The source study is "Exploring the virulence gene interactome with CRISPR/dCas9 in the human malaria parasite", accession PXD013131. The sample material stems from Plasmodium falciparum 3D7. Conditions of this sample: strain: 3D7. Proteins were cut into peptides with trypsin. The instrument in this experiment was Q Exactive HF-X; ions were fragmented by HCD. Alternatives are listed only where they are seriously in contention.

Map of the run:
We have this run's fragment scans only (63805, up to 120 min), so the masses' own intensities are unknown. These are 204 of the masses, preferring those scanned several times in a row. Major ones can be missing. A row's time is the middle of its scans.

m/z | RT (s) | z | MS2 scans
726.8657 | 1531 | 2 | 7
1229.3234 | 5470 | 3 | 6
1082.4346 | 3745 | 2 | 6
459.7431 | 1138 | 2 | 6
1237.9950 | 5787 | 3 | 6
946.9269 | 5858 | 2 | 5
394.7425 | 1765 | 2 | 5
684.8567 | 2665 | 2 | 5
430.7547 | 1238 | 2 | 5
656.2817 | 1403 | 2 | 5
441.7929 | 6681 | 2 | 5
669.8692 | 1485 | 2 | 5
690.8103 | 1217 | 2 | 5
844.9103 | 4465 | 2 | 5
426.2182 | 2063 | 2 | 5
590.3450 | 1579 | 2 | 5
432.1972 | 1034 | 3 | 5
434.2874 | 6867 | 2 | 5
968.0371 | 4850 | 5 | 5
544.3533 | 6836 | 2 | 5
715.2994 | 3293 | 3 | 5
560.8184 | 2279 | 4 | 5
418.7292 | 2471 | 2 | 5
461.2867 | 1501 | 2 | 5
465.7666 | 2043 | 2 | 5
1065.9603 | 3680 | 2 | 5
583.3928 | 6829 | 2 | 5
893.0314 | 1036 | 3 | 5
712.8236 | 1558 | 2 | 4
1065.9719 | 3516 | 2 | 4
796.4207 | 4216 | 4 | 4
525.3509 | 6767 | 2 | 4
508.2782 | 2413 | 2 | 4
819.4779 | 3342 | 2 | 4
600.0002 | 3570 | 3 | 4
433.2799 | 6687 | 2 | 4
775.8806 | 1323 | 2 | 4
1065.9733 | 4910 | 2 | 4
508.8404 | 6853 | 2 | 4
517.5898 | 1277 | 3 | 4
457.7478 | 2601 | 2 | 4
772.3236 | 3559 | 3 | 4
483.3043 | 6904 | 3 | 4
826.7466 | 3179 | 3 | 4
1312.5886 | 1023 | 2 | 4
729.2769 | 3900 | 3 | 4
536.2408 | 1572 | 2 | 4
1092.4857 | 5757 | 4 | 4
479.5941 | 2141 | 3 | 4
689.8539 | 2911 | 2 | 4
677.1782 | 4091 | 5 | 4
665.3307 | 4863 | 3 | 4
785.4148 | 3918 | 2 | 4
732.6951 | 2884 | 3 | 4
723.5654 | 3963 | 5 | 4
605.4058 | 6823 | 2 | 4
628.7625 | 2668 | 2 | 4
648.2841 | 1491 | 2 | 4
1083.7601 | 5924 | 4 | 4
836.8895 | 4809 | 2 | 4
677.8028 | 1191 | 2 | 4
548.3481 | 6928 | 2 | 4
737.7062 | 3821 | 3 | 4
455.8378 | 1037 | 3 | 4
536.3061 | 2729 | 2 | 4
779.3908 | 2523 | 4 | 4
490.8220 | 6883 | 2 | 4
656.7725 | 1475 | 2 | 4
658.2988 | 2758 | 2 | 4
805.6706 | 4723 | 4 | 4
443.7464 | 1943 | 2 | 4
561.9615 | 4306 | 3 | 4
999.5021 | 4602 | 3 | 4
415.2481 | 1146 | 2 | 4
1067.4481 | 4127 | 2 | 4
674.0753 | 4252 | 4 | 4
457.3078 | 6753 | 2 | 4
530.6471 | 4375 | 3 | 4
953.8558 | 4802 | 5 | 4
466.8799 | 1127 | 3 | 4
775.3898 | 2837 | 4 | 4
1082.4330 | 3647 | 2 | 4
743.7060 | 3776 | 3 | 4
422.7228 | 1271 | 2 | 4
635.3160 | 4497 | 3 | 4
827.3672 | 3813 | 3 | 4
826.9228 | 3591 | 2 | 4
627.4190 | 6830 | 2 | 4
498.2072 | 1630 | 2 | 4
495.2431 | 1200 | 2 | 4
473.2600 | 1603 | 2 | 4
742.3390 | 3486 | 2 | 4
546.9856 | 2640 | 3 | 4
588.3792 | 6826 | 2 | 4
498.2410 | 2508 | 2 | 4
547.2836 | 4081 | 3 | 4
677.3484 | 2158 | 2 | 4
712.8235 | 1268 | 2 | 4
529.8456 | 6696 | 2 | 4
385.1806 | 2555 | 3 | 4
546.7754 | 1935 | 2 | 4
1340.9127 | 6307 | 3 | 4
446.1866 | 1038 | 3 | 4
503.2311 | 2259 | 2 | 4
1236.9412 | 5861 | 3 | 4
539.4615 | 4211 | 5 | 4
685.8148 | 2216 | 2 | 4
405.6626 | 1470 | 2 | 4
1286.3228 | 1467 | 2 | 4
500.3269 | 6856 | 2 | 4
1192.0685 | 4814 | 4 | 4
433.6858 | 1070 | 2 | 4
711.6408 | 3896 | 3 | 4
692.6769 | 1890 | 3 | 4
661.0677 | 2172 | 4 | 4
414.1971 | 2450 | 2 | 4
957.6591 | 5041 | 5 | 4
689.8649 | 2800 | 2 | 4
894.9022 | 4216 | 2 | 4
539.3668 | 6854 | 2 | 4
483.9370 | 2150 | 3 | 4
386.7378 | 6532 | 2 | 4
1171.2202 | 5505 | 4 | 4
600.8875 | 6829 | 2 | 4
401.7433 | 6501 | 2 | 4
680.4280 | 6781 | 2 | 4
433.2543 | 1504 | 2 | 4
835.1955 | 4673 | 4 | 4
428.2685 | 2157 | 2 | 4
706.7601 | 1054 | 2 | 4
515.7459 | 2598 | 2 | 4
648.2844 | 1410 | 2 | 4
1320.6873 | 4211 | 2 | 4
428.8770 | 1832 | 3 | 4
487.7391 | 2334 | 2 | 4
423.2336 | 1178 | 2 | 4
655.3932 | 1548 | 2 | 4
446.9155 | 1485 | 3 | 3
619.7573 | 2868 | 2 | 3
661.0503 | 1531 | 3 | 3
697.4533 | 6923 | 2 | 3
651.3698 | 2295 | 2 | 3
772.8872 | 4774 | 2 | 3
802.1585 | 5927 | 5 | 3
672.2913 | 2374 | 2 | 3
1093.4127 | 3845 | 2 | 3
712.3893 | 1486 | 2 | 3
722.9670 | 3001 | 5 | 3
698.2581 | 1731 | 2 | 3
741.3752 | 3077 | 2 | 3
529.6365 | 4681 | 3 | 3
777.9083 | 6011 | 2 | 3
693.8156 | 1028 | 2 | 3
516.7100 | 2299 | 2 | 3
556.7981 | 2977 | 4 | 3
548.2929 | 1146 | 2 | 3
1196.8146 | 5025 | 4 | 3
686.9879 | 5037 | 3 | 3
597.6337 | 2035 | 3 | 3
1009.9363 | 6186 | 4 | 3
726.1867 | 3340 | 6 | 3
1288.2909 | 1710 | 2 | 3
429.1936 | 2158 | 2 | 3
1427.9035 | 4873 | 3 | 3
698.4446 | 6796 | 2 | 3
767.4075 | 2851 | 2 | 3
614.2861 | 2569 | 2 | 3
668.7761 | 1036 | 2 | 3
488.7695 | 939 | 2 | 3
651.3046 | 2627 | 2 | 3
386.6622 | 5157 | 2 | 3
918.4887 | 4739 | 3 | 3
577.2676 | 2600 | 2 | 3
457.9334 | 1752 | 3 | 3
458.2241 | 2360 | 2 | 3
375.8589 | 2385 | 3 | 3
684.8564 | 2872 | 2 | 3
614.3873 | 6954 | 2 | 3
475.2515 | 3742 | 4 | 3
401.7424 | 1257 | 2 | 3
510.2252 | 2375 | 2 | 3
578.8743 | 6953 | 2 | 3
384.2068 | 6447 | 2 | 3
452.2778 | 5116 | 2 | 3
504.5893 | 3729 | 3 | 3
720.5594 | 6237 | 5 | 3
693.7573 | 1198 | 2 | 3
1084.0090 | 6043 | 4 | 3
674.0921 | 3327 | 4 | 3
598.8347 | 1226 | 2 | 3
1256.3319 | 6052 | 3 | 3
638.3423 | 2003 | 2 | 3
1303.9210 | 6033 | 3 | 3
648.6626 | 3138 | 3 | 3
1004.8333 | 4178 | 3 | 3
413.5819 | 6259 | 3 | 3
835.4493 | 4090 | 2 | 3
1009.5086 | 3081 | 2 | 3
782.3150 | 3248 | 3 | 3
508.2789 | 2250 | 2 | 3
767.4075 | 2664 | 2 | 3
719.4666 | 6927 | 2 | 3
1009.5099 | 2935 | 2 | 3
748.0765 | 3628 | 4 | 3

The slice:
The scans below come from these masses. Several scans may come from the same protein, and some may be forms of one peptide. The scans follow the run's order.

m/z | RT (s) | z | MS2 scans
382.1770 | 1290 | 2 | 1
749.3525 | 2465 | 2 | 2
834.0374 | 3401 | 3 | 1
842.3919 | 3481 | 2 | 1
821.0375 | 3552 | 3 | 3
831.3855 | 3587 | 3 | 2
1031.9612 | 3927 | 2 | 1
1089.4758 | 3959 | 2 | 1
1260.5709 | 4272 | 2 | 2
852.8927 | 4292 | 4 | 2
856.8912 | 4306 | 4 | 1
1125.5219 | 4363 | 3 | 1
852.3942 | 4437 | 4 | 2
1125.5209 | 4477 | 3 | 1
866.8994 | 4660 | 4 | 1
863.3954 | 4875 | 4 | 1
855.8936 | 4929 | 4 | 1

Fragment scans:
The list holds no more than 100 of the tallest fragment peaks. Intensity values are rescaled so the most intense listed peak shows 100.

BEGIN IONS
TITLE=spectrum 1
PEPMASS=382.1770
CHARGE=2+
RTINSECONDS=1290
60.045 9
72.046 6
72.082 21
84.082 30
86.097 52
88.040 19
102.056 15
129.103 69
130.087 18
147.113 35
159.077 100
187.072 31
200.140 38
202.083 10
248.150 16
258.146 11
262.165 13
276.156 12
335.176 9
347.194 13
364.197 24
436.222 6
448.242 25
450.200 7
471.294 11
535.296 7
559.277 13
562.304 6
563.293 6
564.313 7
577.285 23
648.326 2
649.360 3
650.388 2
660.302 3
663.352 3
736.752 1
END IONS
Peak identities:
mz,ion
147.11,y1+ +K
276.16,y2+ +E
347.19,y3+ +A
448.24,y4+ +T
577.29,y5+ +E
648.33,y6+ +A
187.07,b2+ +DA
129.10,y1-H2O+
130.09,y1-NH3+
258.15,y2-H2O+
559.28,y5-H2O+
88.04,a1+
159.08,a2+
84.08,Imm-K-NH3
102.06,Imm-E
Possible peptides:
  DAETAEK (confidence 99%)

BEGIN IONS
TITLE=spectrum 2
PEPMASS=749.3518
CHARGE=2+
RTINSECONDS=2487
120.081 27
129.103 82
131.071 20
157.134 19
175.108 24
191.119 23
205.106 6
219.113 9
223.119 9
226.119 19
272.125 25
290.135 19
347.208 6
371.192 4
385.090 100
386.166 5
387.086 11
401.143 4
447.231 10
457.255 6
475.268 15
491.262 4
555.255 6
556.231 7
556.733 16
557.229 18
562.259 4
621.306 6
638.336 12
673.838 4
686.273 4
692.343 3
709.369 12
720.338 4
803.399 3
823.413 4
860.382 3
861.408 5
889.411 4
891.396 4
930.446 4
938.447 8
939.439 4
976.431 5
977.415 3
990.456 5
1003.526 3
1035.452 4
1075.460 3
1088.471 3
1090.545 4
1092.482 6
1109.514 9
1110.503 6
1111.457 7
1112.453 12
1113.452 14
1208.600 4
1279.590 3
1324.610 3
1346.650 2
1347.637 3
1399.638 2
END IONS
Peak identities:
mz,ion
175.11,y2+ +GV
290.14,y3+ +D
860.38,y9+
1279.59,y12+ +KQY
219.11,b2+ +AF
347.21,b3+ +K
475.27,b4+ +Q
638.34,b5+ +Y
709.37,b6+ +A
823.41,b7+ +N
938.45,b8+ +D
1109.51,b10+ +NG
555.26,b10++
272.13,y3-H2O+
371.19,y4-H2O+
457.26,b4-H2O+
621.31,b5-NH3+
692.34,b6-NH3+
1035.45,b9-NH3+
1092.48,b10-NH3+
191.12,a2+
386.17,int(DNGV)
401.14,int(NDNG)
491.26,int(KQYA)
120.08,Imm-F
Possible peptides:
  AFKQYANDNGVDGV (confidence 99%)

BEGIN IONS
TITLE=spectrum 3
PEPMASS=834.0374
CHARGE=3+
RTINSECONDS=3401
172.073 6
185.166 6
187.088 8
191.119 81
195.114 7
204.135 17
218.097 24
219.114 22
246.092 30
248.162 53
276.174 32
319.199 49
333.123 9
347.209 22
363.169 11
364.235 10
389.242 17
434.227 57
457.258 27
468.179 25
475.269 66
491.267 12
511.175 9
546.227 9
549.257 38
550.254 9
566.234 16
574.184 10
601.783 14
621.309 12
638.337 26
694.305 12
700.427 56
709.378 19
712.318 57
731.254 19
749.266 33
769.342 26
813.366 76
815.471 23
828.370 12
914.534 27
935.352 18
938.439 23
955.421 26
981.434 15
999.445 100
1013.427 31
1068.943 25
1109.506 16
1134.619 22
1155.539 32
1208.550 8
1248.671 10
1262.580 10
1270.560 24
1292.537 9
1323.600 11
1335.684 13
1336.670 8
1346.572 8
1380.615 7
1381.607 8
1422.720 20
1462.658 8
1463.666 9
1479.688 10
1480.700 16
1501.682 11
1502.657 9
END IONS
Compared with scan 2, the neutral mass is about 1002.40 Da heavier. Recurring here: scan 2's b2+, b3+, b4+, b5+, b6+, b8+ and b10+. Moved by the same mass: that scan's y3+ to 1292.54 (y11+ here).
Peak identities:
mz,ion
248.16,y2+ +TK
319.20,y3+ +A
434.23,y4+ +D
549.26,y5+ +D
712.32,y6+ +Y
813.37,y7+ +T
999.45,y8+ +W
1155.54,y10+ +GV
1292.54,y11+ +D(+21.98)
1013.43,y18++
219.11,b2+ +AF
347.21,b3+ +K
475.27,b4+ +Q
638.34,b5+ +Y
709.38,b6+ +A
938.44,b8+ +ND
1109.51,b10+ +NG
1501.68,b14+
694.31,y6-H2O+
981.43,y8-H2O+
1068.94,y19-NH3++
457.26,b4-H2O+
621.31,b5-NH3+
191.12,a2+
828.37,prec-NH3+++
172.07,int(NG)
276.17,int(FK)
363.17,int(QYA)
491.27,int(KQYA)
Possible peptides:
  AFKQYANDNGVDGVWTYDDATK + a sodium ion in place of a proton (+21.982 Da) (site open) (confidence 90%)

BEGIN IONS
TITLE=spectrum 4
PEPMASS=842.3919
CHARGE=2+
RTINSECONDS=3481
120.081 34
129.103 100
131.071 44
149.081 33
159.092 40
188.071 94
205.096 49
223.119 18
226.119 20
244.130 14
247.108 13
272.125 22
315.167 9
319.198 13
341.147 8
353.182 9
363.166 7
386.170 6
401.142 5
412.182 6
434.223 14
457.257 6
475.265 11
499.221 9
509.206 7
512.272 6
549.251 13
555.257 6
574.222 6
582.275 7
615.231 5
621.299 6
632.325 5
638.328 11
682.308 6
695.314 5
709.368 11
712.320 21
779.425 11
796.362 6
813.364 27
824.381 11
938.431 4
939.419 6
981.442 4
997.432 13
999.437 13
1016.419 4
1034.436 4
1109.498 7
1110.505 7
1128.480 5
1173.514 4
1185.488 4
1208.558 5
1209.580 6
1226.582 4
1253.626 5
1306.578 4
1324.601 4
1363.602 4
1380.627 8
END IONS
Against scan 2, this peptide measures about 186.08 Da heavier. The peaks in common include that scan's b4+, b5+, b6+, b8+, b10+ and b10++.
Peak identities:
mz,ion
205.10,y1+ +W
475.27,b4+
638.33,b5+ +Y
709.37,b6+ +A
938.43,b8+ +ND
1109.50,b10+ +NG
555.26,b10++
1208.56,b11+ +V
1380.63,b13+ +DG
457.26,b4-H2O+
621.30,b5-NH3+
1306.58,b12-NH3+
1363.60,b13-NH3+
682.31,b13-NH3++
272.13,int(GVD)
363.17,int(QYA)
401.14,int(NDNG)
120.08,Imm-F
159.09,Imm-W
1110.51,b10+ isotope
Possible peptides:
  AFKQYANDNGVDGVW (confidence 99%)

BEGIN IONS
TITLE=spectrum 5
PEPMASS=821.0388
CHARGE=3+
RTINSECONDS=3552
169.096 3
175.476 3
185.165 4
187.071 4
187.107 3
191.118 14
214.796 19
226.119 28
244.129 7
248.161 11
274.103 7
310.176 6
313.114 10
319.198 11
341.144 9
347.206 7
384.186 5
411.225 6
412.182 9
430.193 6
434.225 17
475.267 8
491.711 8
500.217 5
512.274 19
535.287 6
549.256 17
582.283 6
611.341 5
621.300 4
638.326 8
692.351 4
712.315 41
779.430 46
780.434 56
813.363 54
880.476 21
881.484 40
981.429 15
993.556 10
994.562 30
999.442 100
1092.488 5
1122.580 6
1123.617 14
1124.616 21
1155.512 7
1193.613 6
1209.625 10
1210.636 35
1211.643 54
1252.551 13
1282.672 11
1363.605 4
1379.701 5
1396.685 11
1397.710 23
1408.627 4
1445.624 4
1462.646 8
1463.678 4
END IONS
Peak identities:
mz,ion
248.16,y2+ +TK
319.20,y3+ +A
434.23,y4+ +D
549.26,y5+ +D
712.32,y6+ +Y
813.36,y7+ +T
999.44,y8+ +W
500.22,y8++
1155.51,y10+ +GV
347.21,b3+ +AFK
475.27,b4+ +Q
638.33,b5+ +Y
1092.49,b10+
1363.61,b13+ +VDG
1462.65,b14+ +V
981.43,y8-H2O+
491.71,y8-NH3++
1252.55,y11-H2O+
1408.63,y13-H2O+
621.30,b5-NH3+
692.35,b6-NH3+
1445.62,b14-NH3+
191.12,a2+
Possible peptides:
  AFKQYAN(-17.03)DNGVDGVWTYDDATK (confidence 30%)
  AFKQYANDN(-17.03)GVDGVWTYDDATK (confidence 30%)

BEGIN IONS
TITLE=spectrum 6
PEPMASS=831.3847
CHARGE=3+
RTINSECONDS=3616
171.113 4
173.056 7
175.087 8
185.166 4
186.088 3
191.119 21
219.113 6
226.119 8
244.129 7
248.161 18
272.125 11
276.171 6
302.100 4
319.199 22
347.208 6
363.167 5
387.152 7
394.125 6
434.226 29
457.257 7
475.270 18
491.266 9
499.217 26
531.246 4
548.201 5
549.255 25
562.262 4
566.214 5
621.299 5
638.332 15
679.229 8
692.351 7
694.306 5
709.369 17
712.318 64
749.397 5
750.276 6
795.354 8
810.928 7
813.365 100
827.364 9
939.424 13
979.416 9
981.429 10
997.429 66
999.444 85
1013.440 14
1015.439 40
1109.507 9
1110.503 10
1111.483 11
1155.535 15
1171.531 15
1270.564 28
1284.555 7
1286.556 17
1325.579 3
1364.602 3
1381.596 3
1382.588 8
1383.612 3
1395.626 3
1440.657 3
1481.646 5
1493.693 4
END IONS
Peak identities: no assignments
Possible peptides: unassigned

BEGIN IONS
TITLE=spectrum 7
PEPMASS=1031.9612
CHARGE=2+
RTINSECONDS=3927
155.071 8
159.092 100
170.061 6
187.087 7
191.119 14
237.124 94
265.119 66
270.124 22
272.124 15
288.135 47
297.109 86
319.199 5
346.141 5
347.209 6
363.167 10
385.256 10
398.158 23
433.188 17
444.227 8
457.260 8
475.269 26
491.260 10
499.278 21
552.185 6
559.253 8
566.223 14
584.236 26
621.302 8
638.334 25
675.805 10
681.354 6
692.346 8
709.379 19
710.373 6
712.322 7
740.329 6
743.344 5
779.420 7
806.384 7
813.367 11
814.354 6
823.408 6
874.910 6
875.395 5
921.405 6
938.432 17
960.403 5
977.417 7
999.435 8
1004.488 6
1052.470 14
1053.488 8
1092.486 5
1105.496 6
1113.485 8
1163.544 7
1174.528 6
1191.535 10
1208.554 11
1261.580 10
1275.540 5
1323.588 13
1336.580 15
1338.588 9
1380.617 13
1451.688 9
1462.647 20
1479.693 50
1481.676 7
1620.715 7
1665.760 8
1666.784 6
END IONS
Against scan 4, the neutral mass is about 379.14 Da heavier. Recurring here: that scan's b4+, b5+, b6+, b8+, b11+ and b13+. Shifted by that mass: that scan's y1+ to 584.24 (y4+ here).
Peak identities:
mz,ion
297.11,y2+ +YD
398.16,y3+ +T
584.24,y4+ +W
740.33,y6+ +GV
347.21,b3+ +AFK
475.27,b4+ +Q
638.33,b5+ +Y
709.38,b6+ +A
823.41,b7+ +N
938.43,b8+ +D
1052.47,b9+ +N
1208.55,b11+ +GV
1323.59,b12+ +D
1380.62,b13+ +G
1479.69,b14+ +V
1665.76,b15+ +W
566.22,y4-H2O+
457.26,b4-H2O+
621.30,b5-NH3+
692.35,b6-NH3+
806.38,b7-NH3+
921.41,b8-NH3+
1092.49,b10-NH3+
1191.54,b11-NH3+
1462.65,b14-NH3+
874.91,b16-H2O++
875.40,b16-NH3++
191.12,a2+
1451.69,a14+
237.12,int(TY-CO)
265.12,int(TY)
270.12,int(WT-H2O)
272.12,int(GVD)
288.14,int(WT)
363.17,int(QYA)
444.23,int(GVWT)
491.26,int(KQYA)
159.09,Imm-W
Possible peptides:
  AFKQYANDNGVDGVWTYD (confidence 99%)

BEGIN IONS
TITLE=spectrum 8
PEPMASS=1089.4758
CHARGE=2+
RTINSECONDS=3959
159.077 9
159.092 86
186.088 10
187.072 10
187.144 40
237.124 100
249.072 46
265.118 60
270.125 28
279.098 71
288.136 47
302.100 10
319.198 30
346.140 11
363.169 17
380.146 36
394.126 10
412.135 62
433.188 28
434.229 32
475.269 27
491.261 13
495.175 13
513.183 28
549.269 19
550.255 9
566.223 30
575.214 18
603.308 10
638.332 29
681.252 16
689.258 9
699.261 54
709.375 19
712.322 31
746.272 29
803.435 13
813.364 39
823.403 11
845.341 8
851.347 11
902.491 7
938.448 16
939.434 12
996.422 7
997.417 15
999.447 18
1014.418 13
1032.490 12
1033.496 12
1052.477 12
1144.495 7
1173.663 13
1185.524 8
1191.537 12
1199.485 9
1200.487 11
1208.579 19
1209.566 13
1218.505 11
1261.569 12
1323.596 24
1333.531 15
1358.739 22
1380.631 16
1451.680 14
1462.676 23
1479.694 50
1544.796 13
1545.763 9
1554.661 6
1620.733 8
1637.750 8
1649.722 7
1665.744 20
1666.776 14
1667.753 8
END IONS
Against scan 7, this peptide measures about 115.03 Da heavier. Recurring here: that scan's b7+, b8+, b9+, b11+, b12+, b13+, b14+ and b15+. Shifted by that mass: scan 7's y2+ to 412.14 (y3+ here), y3+ to 513.18 (y4+ here), y4+ to 699.26 (y5+ here).
Peak identities:
mz,ion
249.07,y2+ +DD
412.14,y3+ +Y
513.18,y4+ +T
699.26,y5+ +W
475.27,b4+
638.33,b5+ +Y
709.38,b6+ +A
823.40,b7+ +N
938.45,b8+ +D
1052.48,b9+ +N
1208.58,b11+ +GV
1323.60,b12+ +D
1380.63,b13+ +G
1479.69,b14+ +V
1665.74,b15+ +W
394.13,y3-H2O+
495.18,y4-H2O+
681.25,y5-H2O+
1191.54,b11-NH3+
1462.68,b14-NH3+
363.17,int(QYA)
380.15,int(TYD)
491.26,int(KQYA)
566.22,int(WTYD)
159.09,Imm-W
Possible peptides:
  AFKQYANDNGVDGVWTYDD (confidence 99%)

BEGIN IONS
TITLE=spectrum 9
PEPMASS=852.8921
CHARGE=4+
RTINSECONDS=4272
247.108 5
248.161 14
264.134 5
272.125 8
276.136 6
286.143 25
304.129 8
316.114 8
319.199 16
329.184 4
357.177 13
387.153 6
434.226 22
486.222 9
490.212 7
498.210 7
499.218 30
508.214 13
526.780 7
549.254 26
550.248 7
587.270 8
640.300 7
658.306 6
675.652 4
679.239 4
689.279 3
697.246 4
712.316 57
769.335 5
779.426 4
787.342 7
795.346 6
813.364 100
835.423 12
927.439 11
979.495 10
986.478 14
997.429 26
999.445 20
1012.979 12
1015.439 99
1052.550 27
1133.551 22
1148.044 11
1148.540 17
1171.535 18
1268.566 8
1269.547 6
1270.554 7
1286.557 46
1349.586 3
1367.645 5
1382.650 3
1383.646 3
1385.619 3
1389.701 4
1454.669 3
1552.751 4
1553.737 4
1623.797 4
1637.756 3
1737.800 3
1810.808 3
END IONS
Compared with scan 3, this peptide measures about 908.45 Da heavier. The peaks in common include scan 3's y2+, y3+, y4+, y5+, y6+ and y7+.
Peak identities:
mz,ion
248.16,y2+ +TK
319.20,y3+ +A
434.23,y4+ +D
549.25,y5+ +D
712.32,y6+ +Y
813.36,y7+ +T
1015.44,y8+ +W(+15.99)
1171.54,y10+ +GV
1286.56,y11+ +D
1385.62,y12+ +V
286.14,b3+ +AVD
357.18,b4+ +A
486.22,b5+ +E
587.27,b6+ +T
658.31,b7+ +A
787.34,b8+ +E
986.48,b10+ +KA
1133.55,b11+ +F
1389.70,b13+ +KQ
1552.75,b14+ +Y
1623.80,b15+ +A
1148.04,b22++
795.35,y7-H2O+
997.43,y8-H2O+
499.22,y8-H2O++
1269.55,y11-NH3+
640.30,b7-H2O+
769.34,b8-H2O+
329.18,a4+
272.13,int(GVD)
276.14,int(W(+15.99)T-CO)
304.13,int(W(+15.99)T)
316.11,int(DAE)
1148.54,b22++ isotope
1270.55,y11-NH3+ isotope
Possible peptides:
  AVDAETAEKAFKQYANDNGVDGVW(+15.99)TYDDATK (confidence 75%)

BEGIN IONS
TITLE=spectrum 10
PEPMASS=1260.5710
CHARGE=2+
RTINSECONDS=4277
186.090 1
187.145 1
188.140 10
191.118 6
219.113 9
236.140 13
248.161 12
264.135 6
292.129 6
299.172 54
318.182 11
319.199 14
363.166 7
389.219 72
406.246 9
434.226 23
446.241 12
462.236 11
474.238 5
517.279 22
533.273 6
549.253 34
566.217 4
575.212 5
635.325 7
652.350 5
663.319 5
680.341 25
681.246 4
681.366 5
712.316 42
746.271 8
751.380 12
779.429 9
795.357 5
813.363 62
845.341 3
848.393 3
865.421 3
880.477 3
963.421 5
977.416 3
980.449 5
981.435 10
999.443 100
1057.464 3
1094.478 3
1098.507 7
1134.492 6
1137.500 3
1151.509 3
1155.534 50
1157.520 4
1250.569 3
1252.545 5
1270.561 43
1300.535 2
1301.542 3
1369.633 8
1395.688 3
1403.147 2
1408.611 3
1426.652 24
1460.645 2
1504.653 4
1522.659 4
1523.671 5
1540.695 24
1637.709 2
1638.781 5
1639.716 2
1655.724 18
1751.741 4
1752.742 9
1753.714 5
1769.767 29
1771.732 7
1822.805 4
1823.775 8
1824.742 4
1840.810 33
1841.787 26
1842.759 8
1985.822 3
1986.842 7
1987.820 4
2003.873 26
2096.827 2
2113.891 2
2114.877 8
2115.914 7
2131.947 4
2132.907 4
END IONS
Compared with scan 3, this peptide measures about 20.04 Da heavier. Shared peaks include that scan's y2+, y3+, y4+, y5+, y6+, y7+, y8+ and y10+.
Peak identities:
mz,ion
248.16,y2+ +TK
319.20,y3+ +A
434.23,y4+ +D
549.25,y5+ +D
712.32,y6+ +Y
813.36,y7+ +T
999.44,y8+ +W
1098.51,y9+ +V
1155.53,y10+ +G
1270.56,y11+ +D
1369.63,y12+ +V
1426.65,y13+ +G
1540.70,y14+ +N
1655.72,y15+ +D
1769.77,y16+ +N
1840.81,y17+ +A
2003.87,y18+ +Y
219.11,b2+ +AF
389.22,b3+ +K(+42.01)
517.28,b4+ +Q
680.34,b5+ +Y
751.38,b6+ +A
865.42,b7+ +N
980.45,b8+ +D
1151.51,b10+ +NG
795.36,y7-H2O+
981.44,y8-H2O+
1252.55,y11-H2O+
1523.67,y14-NH3+
1637.71,y15-H2O+
1751.74,y16-H2O+
1752.74,y16-NH3+
1822.81,y17-H2O+
1823.78,y17-NH3+
1986.84,y18-NH3+
1057.46,y19-H2O++
663.32,b5-NH3+
848.39,b7-NH3+
963.42,b8-NH3+
1134.49,b10-NH3+
191.12,a2+
652.35,a5+
264.14,int(QY-CO)
292.13,int(QY)
299.17,int(K(+42.01)Q)
318.18,int(FK(+42.01))
363.17,int(QYA)
446.24,int(FK(+42.01)Q)
462.24,int(K(+42.01)QY)
533.27,int(K(+42.01)QYA)
Possible peptides:
  AFK(+42.01)QYANDNGVDGVWTYDDATK (confidence 90%)

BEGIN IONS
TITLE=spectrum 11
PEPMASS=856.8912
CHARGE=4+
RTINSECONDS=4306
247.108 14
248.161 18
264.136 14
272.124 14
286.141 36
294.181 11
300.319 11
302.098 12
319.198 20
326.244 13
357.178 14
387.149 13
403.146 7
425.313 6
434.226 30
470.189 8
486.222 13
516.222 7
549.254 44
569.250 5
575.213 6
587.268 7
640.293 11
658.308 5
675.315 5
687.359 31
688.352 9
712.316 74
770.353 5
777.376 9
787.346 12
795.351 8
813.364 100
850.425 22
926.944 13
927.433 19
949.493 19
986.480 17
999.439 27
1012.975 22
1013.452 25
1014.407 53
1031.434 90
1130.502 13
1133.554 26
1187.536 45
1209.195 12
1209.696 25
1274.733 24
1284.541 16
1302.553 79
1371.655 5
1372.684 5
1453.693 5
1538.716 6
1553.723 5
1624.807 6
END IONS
Relative to scan 10, this peptide measures about 904.41 Da heavier. The peaks in common include that scan's y2+, y3+, y4+, y5+, y6+ and y7+.
Peak identities:
mz,ion
248.16,y2+ +TK
319.20,y3+ +A
434.23,y4+ +D
549.25,y5+ +D
712.32,y6+ +Y
813.36,y7+ +T
1031.43,y8+ +W(+31.99)
516.22,y8++
1130.50,y9+ +V
1187.54,y10+ +G
1302.55,y11+ +D
286.14,b3+ +AVD
357.18,b4+ +A
486.22,b5+ +E
587.27,b6+ +T
658.31,b7+ +A
787.35,b8+ +E
986.48,b10+ +KA
1133.55,b11+ +F
926.94,b17++
675.32,b19+++ +NG
795.35,y7-H2O+
1014.41,y8-NH3+
1284.54,y11-H2O+
640.29,b7-H2O+
1372.68,b13-NH3+
272.12,int(GVD)
302.10,int(DDA)
403.15,int(DDAT)
Possible peptides:
  AVDAETAEKAFKQYANDNGVDGVW(+31.99)TYDDATK (confidence 90%)

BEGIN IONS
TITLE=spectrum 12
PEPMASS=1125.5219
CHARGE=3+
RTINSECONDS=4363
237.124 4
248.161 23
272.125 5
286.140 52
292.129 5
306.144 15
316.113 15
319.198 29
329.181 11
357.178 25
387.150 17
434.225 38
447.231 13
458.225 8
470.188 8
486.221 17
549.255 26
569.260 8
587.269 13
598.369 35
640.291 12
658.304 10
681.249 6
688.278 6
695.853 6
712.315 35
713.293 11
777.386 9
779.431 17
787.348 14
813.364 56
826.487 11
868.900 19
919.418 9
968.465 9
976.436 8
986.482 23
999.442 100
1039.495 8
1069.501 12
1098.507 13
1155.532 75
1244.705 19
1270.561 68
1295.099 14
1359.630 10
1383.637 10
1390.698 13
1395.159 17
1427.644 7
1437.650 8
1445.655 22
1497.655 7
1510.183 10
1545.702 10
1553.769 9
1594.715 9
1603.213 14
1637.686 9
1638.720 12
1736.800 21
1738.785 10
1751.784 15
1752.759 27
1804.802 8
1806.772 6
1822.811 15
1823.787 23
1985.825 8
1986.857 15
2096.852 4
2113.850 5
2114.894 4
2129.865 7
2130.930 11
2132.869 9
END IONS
Against scan 11, the neutral mass is about 49.99 Da lighter. Shared peaks include that scan's b8+, b10+, y2+, y3+, y4+, y5+, y6+ and y7+.
Peak identities:
mz,ion
248.16,y2+ +TK
319.20,y3+ +A
434.23,y4+ +D
549.26,y5+ +D
712.32,y6+ +Y
813.36,y7+ +T
999.44,y8+ +W
1098.51,y9+ +V
1155.53,y10+ +G
1270.56,y11+ +D
286.14,b3+ +AVD
357.18,b4+ +A
486.22,b5+ +E
587.27,b6+ +T
658.30,b7+ +A
787.35,b8+ +E
458.23,b9++ +K
986.48,b10+ +A
569.26,b6-H2O+
640.29,b7-H2O+
968.47,b10-H2O+
329.18,a4+
272.13,int(GVD)
292.13,int(QY)
316.11,int(DAE)
Possible peptides:
  AVDAETAEKAFKQYAND(-18.01)NGVDGVWTYDDATK (confidence 75%)

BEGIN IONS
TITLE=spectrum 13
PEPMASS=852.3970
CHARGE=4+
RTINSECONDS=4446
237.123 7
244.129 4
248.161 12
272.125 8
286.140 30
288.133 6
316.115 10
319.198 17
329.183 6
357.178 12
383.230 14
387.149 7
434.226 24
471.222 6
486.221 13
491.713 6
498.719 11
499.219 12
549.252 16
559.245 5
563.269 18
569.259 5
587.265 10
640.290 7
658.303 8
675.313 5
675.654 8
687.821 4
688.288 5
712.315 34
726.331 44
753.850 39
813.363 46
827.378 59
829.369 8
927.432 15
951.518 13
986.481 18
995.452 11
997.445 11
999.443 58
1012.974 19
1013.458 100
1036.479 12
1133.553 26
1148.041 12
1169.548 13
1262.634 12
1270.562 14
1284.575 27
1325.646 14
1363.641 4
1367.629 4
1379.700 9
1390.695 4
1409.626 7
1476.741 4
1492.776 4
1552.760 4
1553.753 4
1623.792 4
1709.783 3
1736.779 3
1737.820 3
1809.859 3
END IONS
Peak identities: no assignments
Possible peptides: unknown

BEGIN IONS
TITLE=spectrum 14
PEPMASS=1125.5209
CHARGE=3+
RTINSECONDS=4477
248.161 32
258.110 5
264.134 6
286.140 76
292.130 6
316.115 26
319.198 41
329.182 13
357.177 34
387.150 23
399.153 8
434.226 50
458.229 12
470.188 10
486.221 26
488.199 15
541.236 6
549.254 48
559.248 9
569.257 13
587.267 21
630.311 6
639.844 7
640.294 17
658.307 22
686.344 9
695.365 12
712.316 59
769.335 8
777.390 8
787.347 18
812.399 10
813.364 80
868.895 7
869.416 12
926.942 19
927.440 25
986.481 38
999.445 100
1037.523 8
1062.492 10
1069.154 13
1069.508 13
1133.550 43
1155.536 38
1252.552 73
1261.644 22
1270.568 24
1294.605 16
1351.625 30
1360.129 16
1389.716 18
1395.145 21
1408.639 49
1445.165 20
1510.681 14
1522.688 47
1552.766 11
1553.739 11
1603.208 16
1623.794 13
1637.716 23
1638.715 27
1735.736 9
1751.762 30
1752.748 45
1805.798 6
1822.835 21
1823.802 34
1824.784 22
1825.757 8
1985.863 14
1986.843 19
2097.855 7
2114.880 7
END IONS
Against scan 11, the neutral mass is about 49.99 Da lighter. The peaks in common include scan 11's b11+, b17++, y2+, y3+, y4+, y5+, y6+ and y7+. Shifted by that mass: that scan's y11+ to 1252.55.
Peak identities:
mz,ion
248.16,y2+ +TK
319.20,y3+ +A
434.23,y4+ +D
549.25,y5+ +D
712.32,y6+ +Y
813.36,y7+ +T
999.45,y8+ +W
1155.54,y10+ +GV
1252.55,y11+ +D(-18.01)
1351.63,y12+ +V
1408.64,y13+ +G
1522.69,y14+ +N
1637.72,y15+ +D
1751.76,y16+ +N
1985.86,y18+ +YA
1294.61,y23++
1445.17,y26++ +TAE
286.14,b3+ +AVD
357.18,b4+ +A
486.22,b5+ +E
587.27,b6+ +T
658.31,b7+ +A
787.35,b8+ +E
458.23,b9++ +K
986.48,b10+ +A
1133.55,b11+ +F
1261.64,b12+ +K
1389.72,b13+ +Q
1552.77,b14+ +Y
1623.79,b15+ +A
812.40,b15++
926.94,b17++ +ND
569.26,b6-H2O+
640.29,b7-H2O+
769.34,b8-H2O+
686.34,b13-H2O++
329.18,a4+
630.31,a7+
264.13,int(QY-CO)
292.13,int(QY)
316.12,int(DAE)
927.44,b17++ isotope
1638.72,y15+ isotope
Possible peptides:
  AVDAETAEKAFKQYANDNGVD(-18.01)GVWTYDDATK (confidence 90%)

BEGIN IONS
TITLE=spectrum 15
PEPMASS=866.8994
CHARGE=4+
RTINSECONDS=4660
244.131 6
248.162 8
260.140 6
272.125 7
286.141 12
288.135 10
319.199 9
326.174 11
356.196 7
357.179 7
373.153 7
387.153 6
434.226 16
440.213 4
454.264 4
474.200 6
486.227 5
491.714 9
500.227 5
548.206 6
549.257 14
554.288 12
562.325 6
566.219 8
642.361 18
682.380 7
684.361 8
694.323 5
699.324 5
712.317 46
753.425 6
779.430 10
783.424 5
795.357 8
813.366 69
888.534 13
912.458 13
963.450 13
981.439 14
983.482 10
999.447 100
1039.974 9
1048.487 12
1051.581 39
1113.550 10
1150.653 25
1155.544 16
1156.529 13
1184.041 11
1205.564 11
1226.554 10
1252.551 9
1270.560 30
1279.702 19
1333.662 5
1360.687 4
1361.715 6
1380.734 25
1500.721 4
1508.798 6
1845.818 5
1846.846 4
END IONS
Peak identities:
mz,ion
248.16,y2+ +TK
319.20,y3+ +A
434.23,y4+ +D
549.26,y5+ +D
712.32,y6+ +Y
813.37,y7+ +T
999.45,y8+ +W
500.23,y8++
1155.54,y10+ +GV
1270.56,y11+ +D
286.14,b3+ +AVD
357.18,b4+ +A
486.23,b5+ +E
1205.56,b11+
1333.66,b12+ +K
1048.49,b19++
699.32,b19+++
1184.04,b22++ +VDG
795.36,y7-H2O+
981.44,y8-H2O+
491.71,y8-NH3++
1252.55,y11-H2O+
1039.97,b19-NH3++
260.14,int(WT-CO)
272.13,int(GVD)
288.14,int(WT)
Possible peptides:
  AVDAETAEK(+72.02)AFKQYANDNGVDGVWTYDDATK (confidence 45%)
  AVDAETAEKAFK(+72.02)QYANDNGVDGVWTYDDATK (confidence 20%)

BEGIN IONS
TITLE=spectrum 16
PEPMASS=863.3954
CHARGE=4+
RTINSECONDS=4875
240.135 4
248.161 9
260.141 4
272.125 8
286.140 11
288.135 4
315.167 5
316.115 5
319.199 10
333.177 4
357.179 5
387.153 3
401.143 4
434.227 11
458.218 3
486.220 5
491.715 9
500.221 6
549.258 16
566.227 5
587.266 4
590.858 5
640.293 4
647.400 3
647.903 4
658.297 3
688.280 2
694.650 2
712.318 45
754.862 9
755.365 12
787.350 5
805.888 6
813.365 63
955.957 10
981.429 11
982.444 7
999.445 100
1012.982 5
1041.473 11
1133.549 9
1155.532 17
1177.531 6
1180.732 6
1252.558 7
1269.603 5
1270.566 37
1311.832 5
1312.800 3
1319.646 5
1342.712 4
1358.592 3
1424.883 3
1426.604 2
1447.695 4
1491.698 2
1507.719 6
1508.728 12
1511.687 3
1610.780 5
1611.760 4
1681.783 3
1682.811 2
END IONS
Against scan 11, the neutral mass is about 26.02 Da heavier. The peaks in common include scan 11's b8+, b11+, y2+, y3+, y4+, y5+, y6+ and y7+.
Peak identities:
mz,ion
248.16,y2+ +TK
319.20,y3+ +A
434.23,y4+ +D
549.26,y5+ +D
712.32,y6+ +Y
813.37,y7+ +T
999.45,y8+ +W
500.22,y8++
1155.53,y10+ +GV
1270.57,y11+ +D
286.14,b3+ +AVD
357.18,b4+ +A
486.22,b5+ +E
587.27,b6+ +T
658.30,b7+ +A
787.35,b8+ +E
458.22,b9++ +K
1133.55,b11+ +AF
1319.65,b12+ +K(+58.01)
1447.70,b13+ +Q
1610.78,b14+ +Y
805.89,b14++
1681.78,b15+ +A
955.96,b17++ +ND
1012.98,b18++ +N
1041.47,b19++ +G
694.65,b19+++
981.43,y8-H2O+
491.72,y8-NH3++
1252.56,y11-H2O+
640.29,b7-H2O+
260.14,int(WT-CO)
272.13,int(GVD)
288.14,int(WT)
315.17,int(K(+58.01)Q)
316.12,int(DAE)
401.14,int(NDNG)
566.23,int(WTYD)
Possible peptides:
  AVDAETAEKAFK(+58.01)QYANDNGVDGVWTYDDATK (confidence 70%)

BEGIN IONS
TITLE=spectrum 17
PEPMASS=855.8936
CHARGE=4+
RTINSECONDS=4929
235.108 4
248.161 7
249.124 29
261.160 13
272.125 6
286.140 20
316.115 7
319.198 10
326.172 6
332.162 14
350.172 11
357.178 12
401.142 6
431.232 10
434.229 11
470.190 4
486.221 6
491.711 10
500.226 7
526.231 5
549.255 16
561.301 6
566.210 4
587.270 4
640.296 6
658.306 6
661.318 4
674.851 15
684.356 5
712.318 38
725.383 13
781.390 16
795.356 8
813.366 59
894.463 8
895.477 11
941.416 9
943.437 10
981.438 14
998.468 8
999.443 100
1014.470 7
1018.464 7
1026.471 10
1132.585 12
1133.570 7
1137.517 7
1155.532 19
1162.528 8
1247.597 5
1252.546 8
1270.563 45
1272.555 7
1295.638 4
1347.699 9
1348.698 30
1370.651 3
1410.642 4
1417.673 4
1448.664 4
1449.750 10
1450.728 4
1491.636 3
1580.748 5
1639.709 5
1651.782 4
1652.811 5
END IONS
Compared with scan 11, this peptide measures about 3.99 Da lighter. The peaks in common include scan 11's b6+, b7+, y2+, y3+, y4+, y5+, y6+ and y7+.
Peak identities:
mz,ion
248.16,y2+ +TK
319.20,y3+ +A
434.23,y4+ +D
549.26,y5+ +D
712.32,y6+ +Y
813.37,y7+ +T
999.44,y8+ +W
500.23,y8++
1155.53,y10+ +GV
1270.56,y11+ +D
286.14,b3+ +AVD
357.18,b4+ +A
486.22,b5+ +E
587.27,b6+ +T
658.31,b7+ +A
943.44,b9+ +EK(+27.99)
1014.47,b10+ +A
1580.75,b14+
1651.78,b15+ +A
1026.47,b19++
795.36,y7-H2O+
981.44,y8-H2O+
491.71,y8-NH3++
1137.52,y10-H2O+
1252.55,y11-H2O+
640.30,b7-H2O+
235.11,int(YA)
272.13,int(GVD)
316.12,int(DAE)
401.14,int(NDNG)
Possible peptides:
  AVDAETAEK(+27.99)AFKQYANDNGVDGVWTYDDATK (confidence 85%)

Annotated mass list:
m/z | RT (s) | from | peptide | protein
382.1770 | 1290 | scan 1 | DAETAEK | spg of Streptococcus sp., a contaminant
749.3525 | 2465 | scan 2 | AFKQYANDNGVDGV | spg of Streptococcus sp., a contaminant
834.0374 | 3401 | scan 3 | AFKQYANDNGVDGVWTYDDATK and a sodium ion in place of a proton (+21.982 Da), position not fixed by the fragments | spg of Streptococcus sp., a contaminant
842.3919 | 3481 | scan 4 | AFKQYANDNGVDGVW | spg of Streptococcus sp., a contaminant
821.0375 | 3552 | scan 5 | AFKQYAN(-17.03)DNGVDGVWTYDDATK (only a guess) | spg of Streptococcus sp., a contaminant, if the peptide is right
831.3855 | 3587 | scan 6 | unassigned | -
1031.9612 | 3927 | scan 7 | AFKQYANDNGVDGVWTYD | spg of Streptococcus sp., a contaminant
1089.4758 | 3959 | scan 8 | AFKQYANDNGVDGVWTYDD | spg of Streptococcus sp., a contaminant
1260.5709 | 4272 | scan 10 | AFK(+42.01)QYANDNGVDGVWTYDDATK | spg of Streptococcus sp., a contaminant
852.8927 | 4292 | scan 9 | AVDAETAEKAFKQYANDNGVDGVW(+15.99)TYDDATK (uncertain) | spg of Streptococcus sp., a contaminant, if the peptide is right
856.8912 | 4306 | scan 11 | AVDAETAEKAFKQYANDNGVDGVW(+31.99)TYDDATK | spg of Streptococcus sp., a contaminant
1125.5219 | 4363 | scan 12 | AVDAETAEKAFKQYAND(-18.01)NGVDGVWTYDDATK (uncertain) | spg of Streptococcus sp., a contaminant, if the peptide is right
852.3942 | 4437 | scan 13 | unassigned | -
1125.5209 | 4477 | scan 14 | AVDAETAEKAFKQYANDNGVD(-18.01)GVWTYDDATK | spg of Streptococcus sp., a contaminant
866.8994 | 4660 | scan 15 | AVDAETAEK(+72.02)AFKQYANDNGVDGVWTYDDATK (only a guess) | spg of Streptococcus sp., a contaminant, if the peptide is right
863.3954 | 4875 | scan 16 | AVDAETAEKAFK(+58.01)QYANDNGVDGVWTYDDATK (uncertain) | spg of Streptococcus sp., a contaminant, if the peptide is right
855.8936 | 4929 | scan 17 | AVDAETAEK(+27.99)AFKQYANDNGVDGVWTYDDATK | spg of Streptococcus sp., a contaminant

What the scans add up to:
- Scans 1, 2, 3, 4, 7, 8, 10, 11, 14 and 17: 7 peptides of Immunoglobulin G-binding protein G (spg, P06654, Streptococcus sp.), a common contaminant. These scans cover residues 316-346 of its 448 residues. Scans 5, 9, 12, 15 and 16 may belong here too.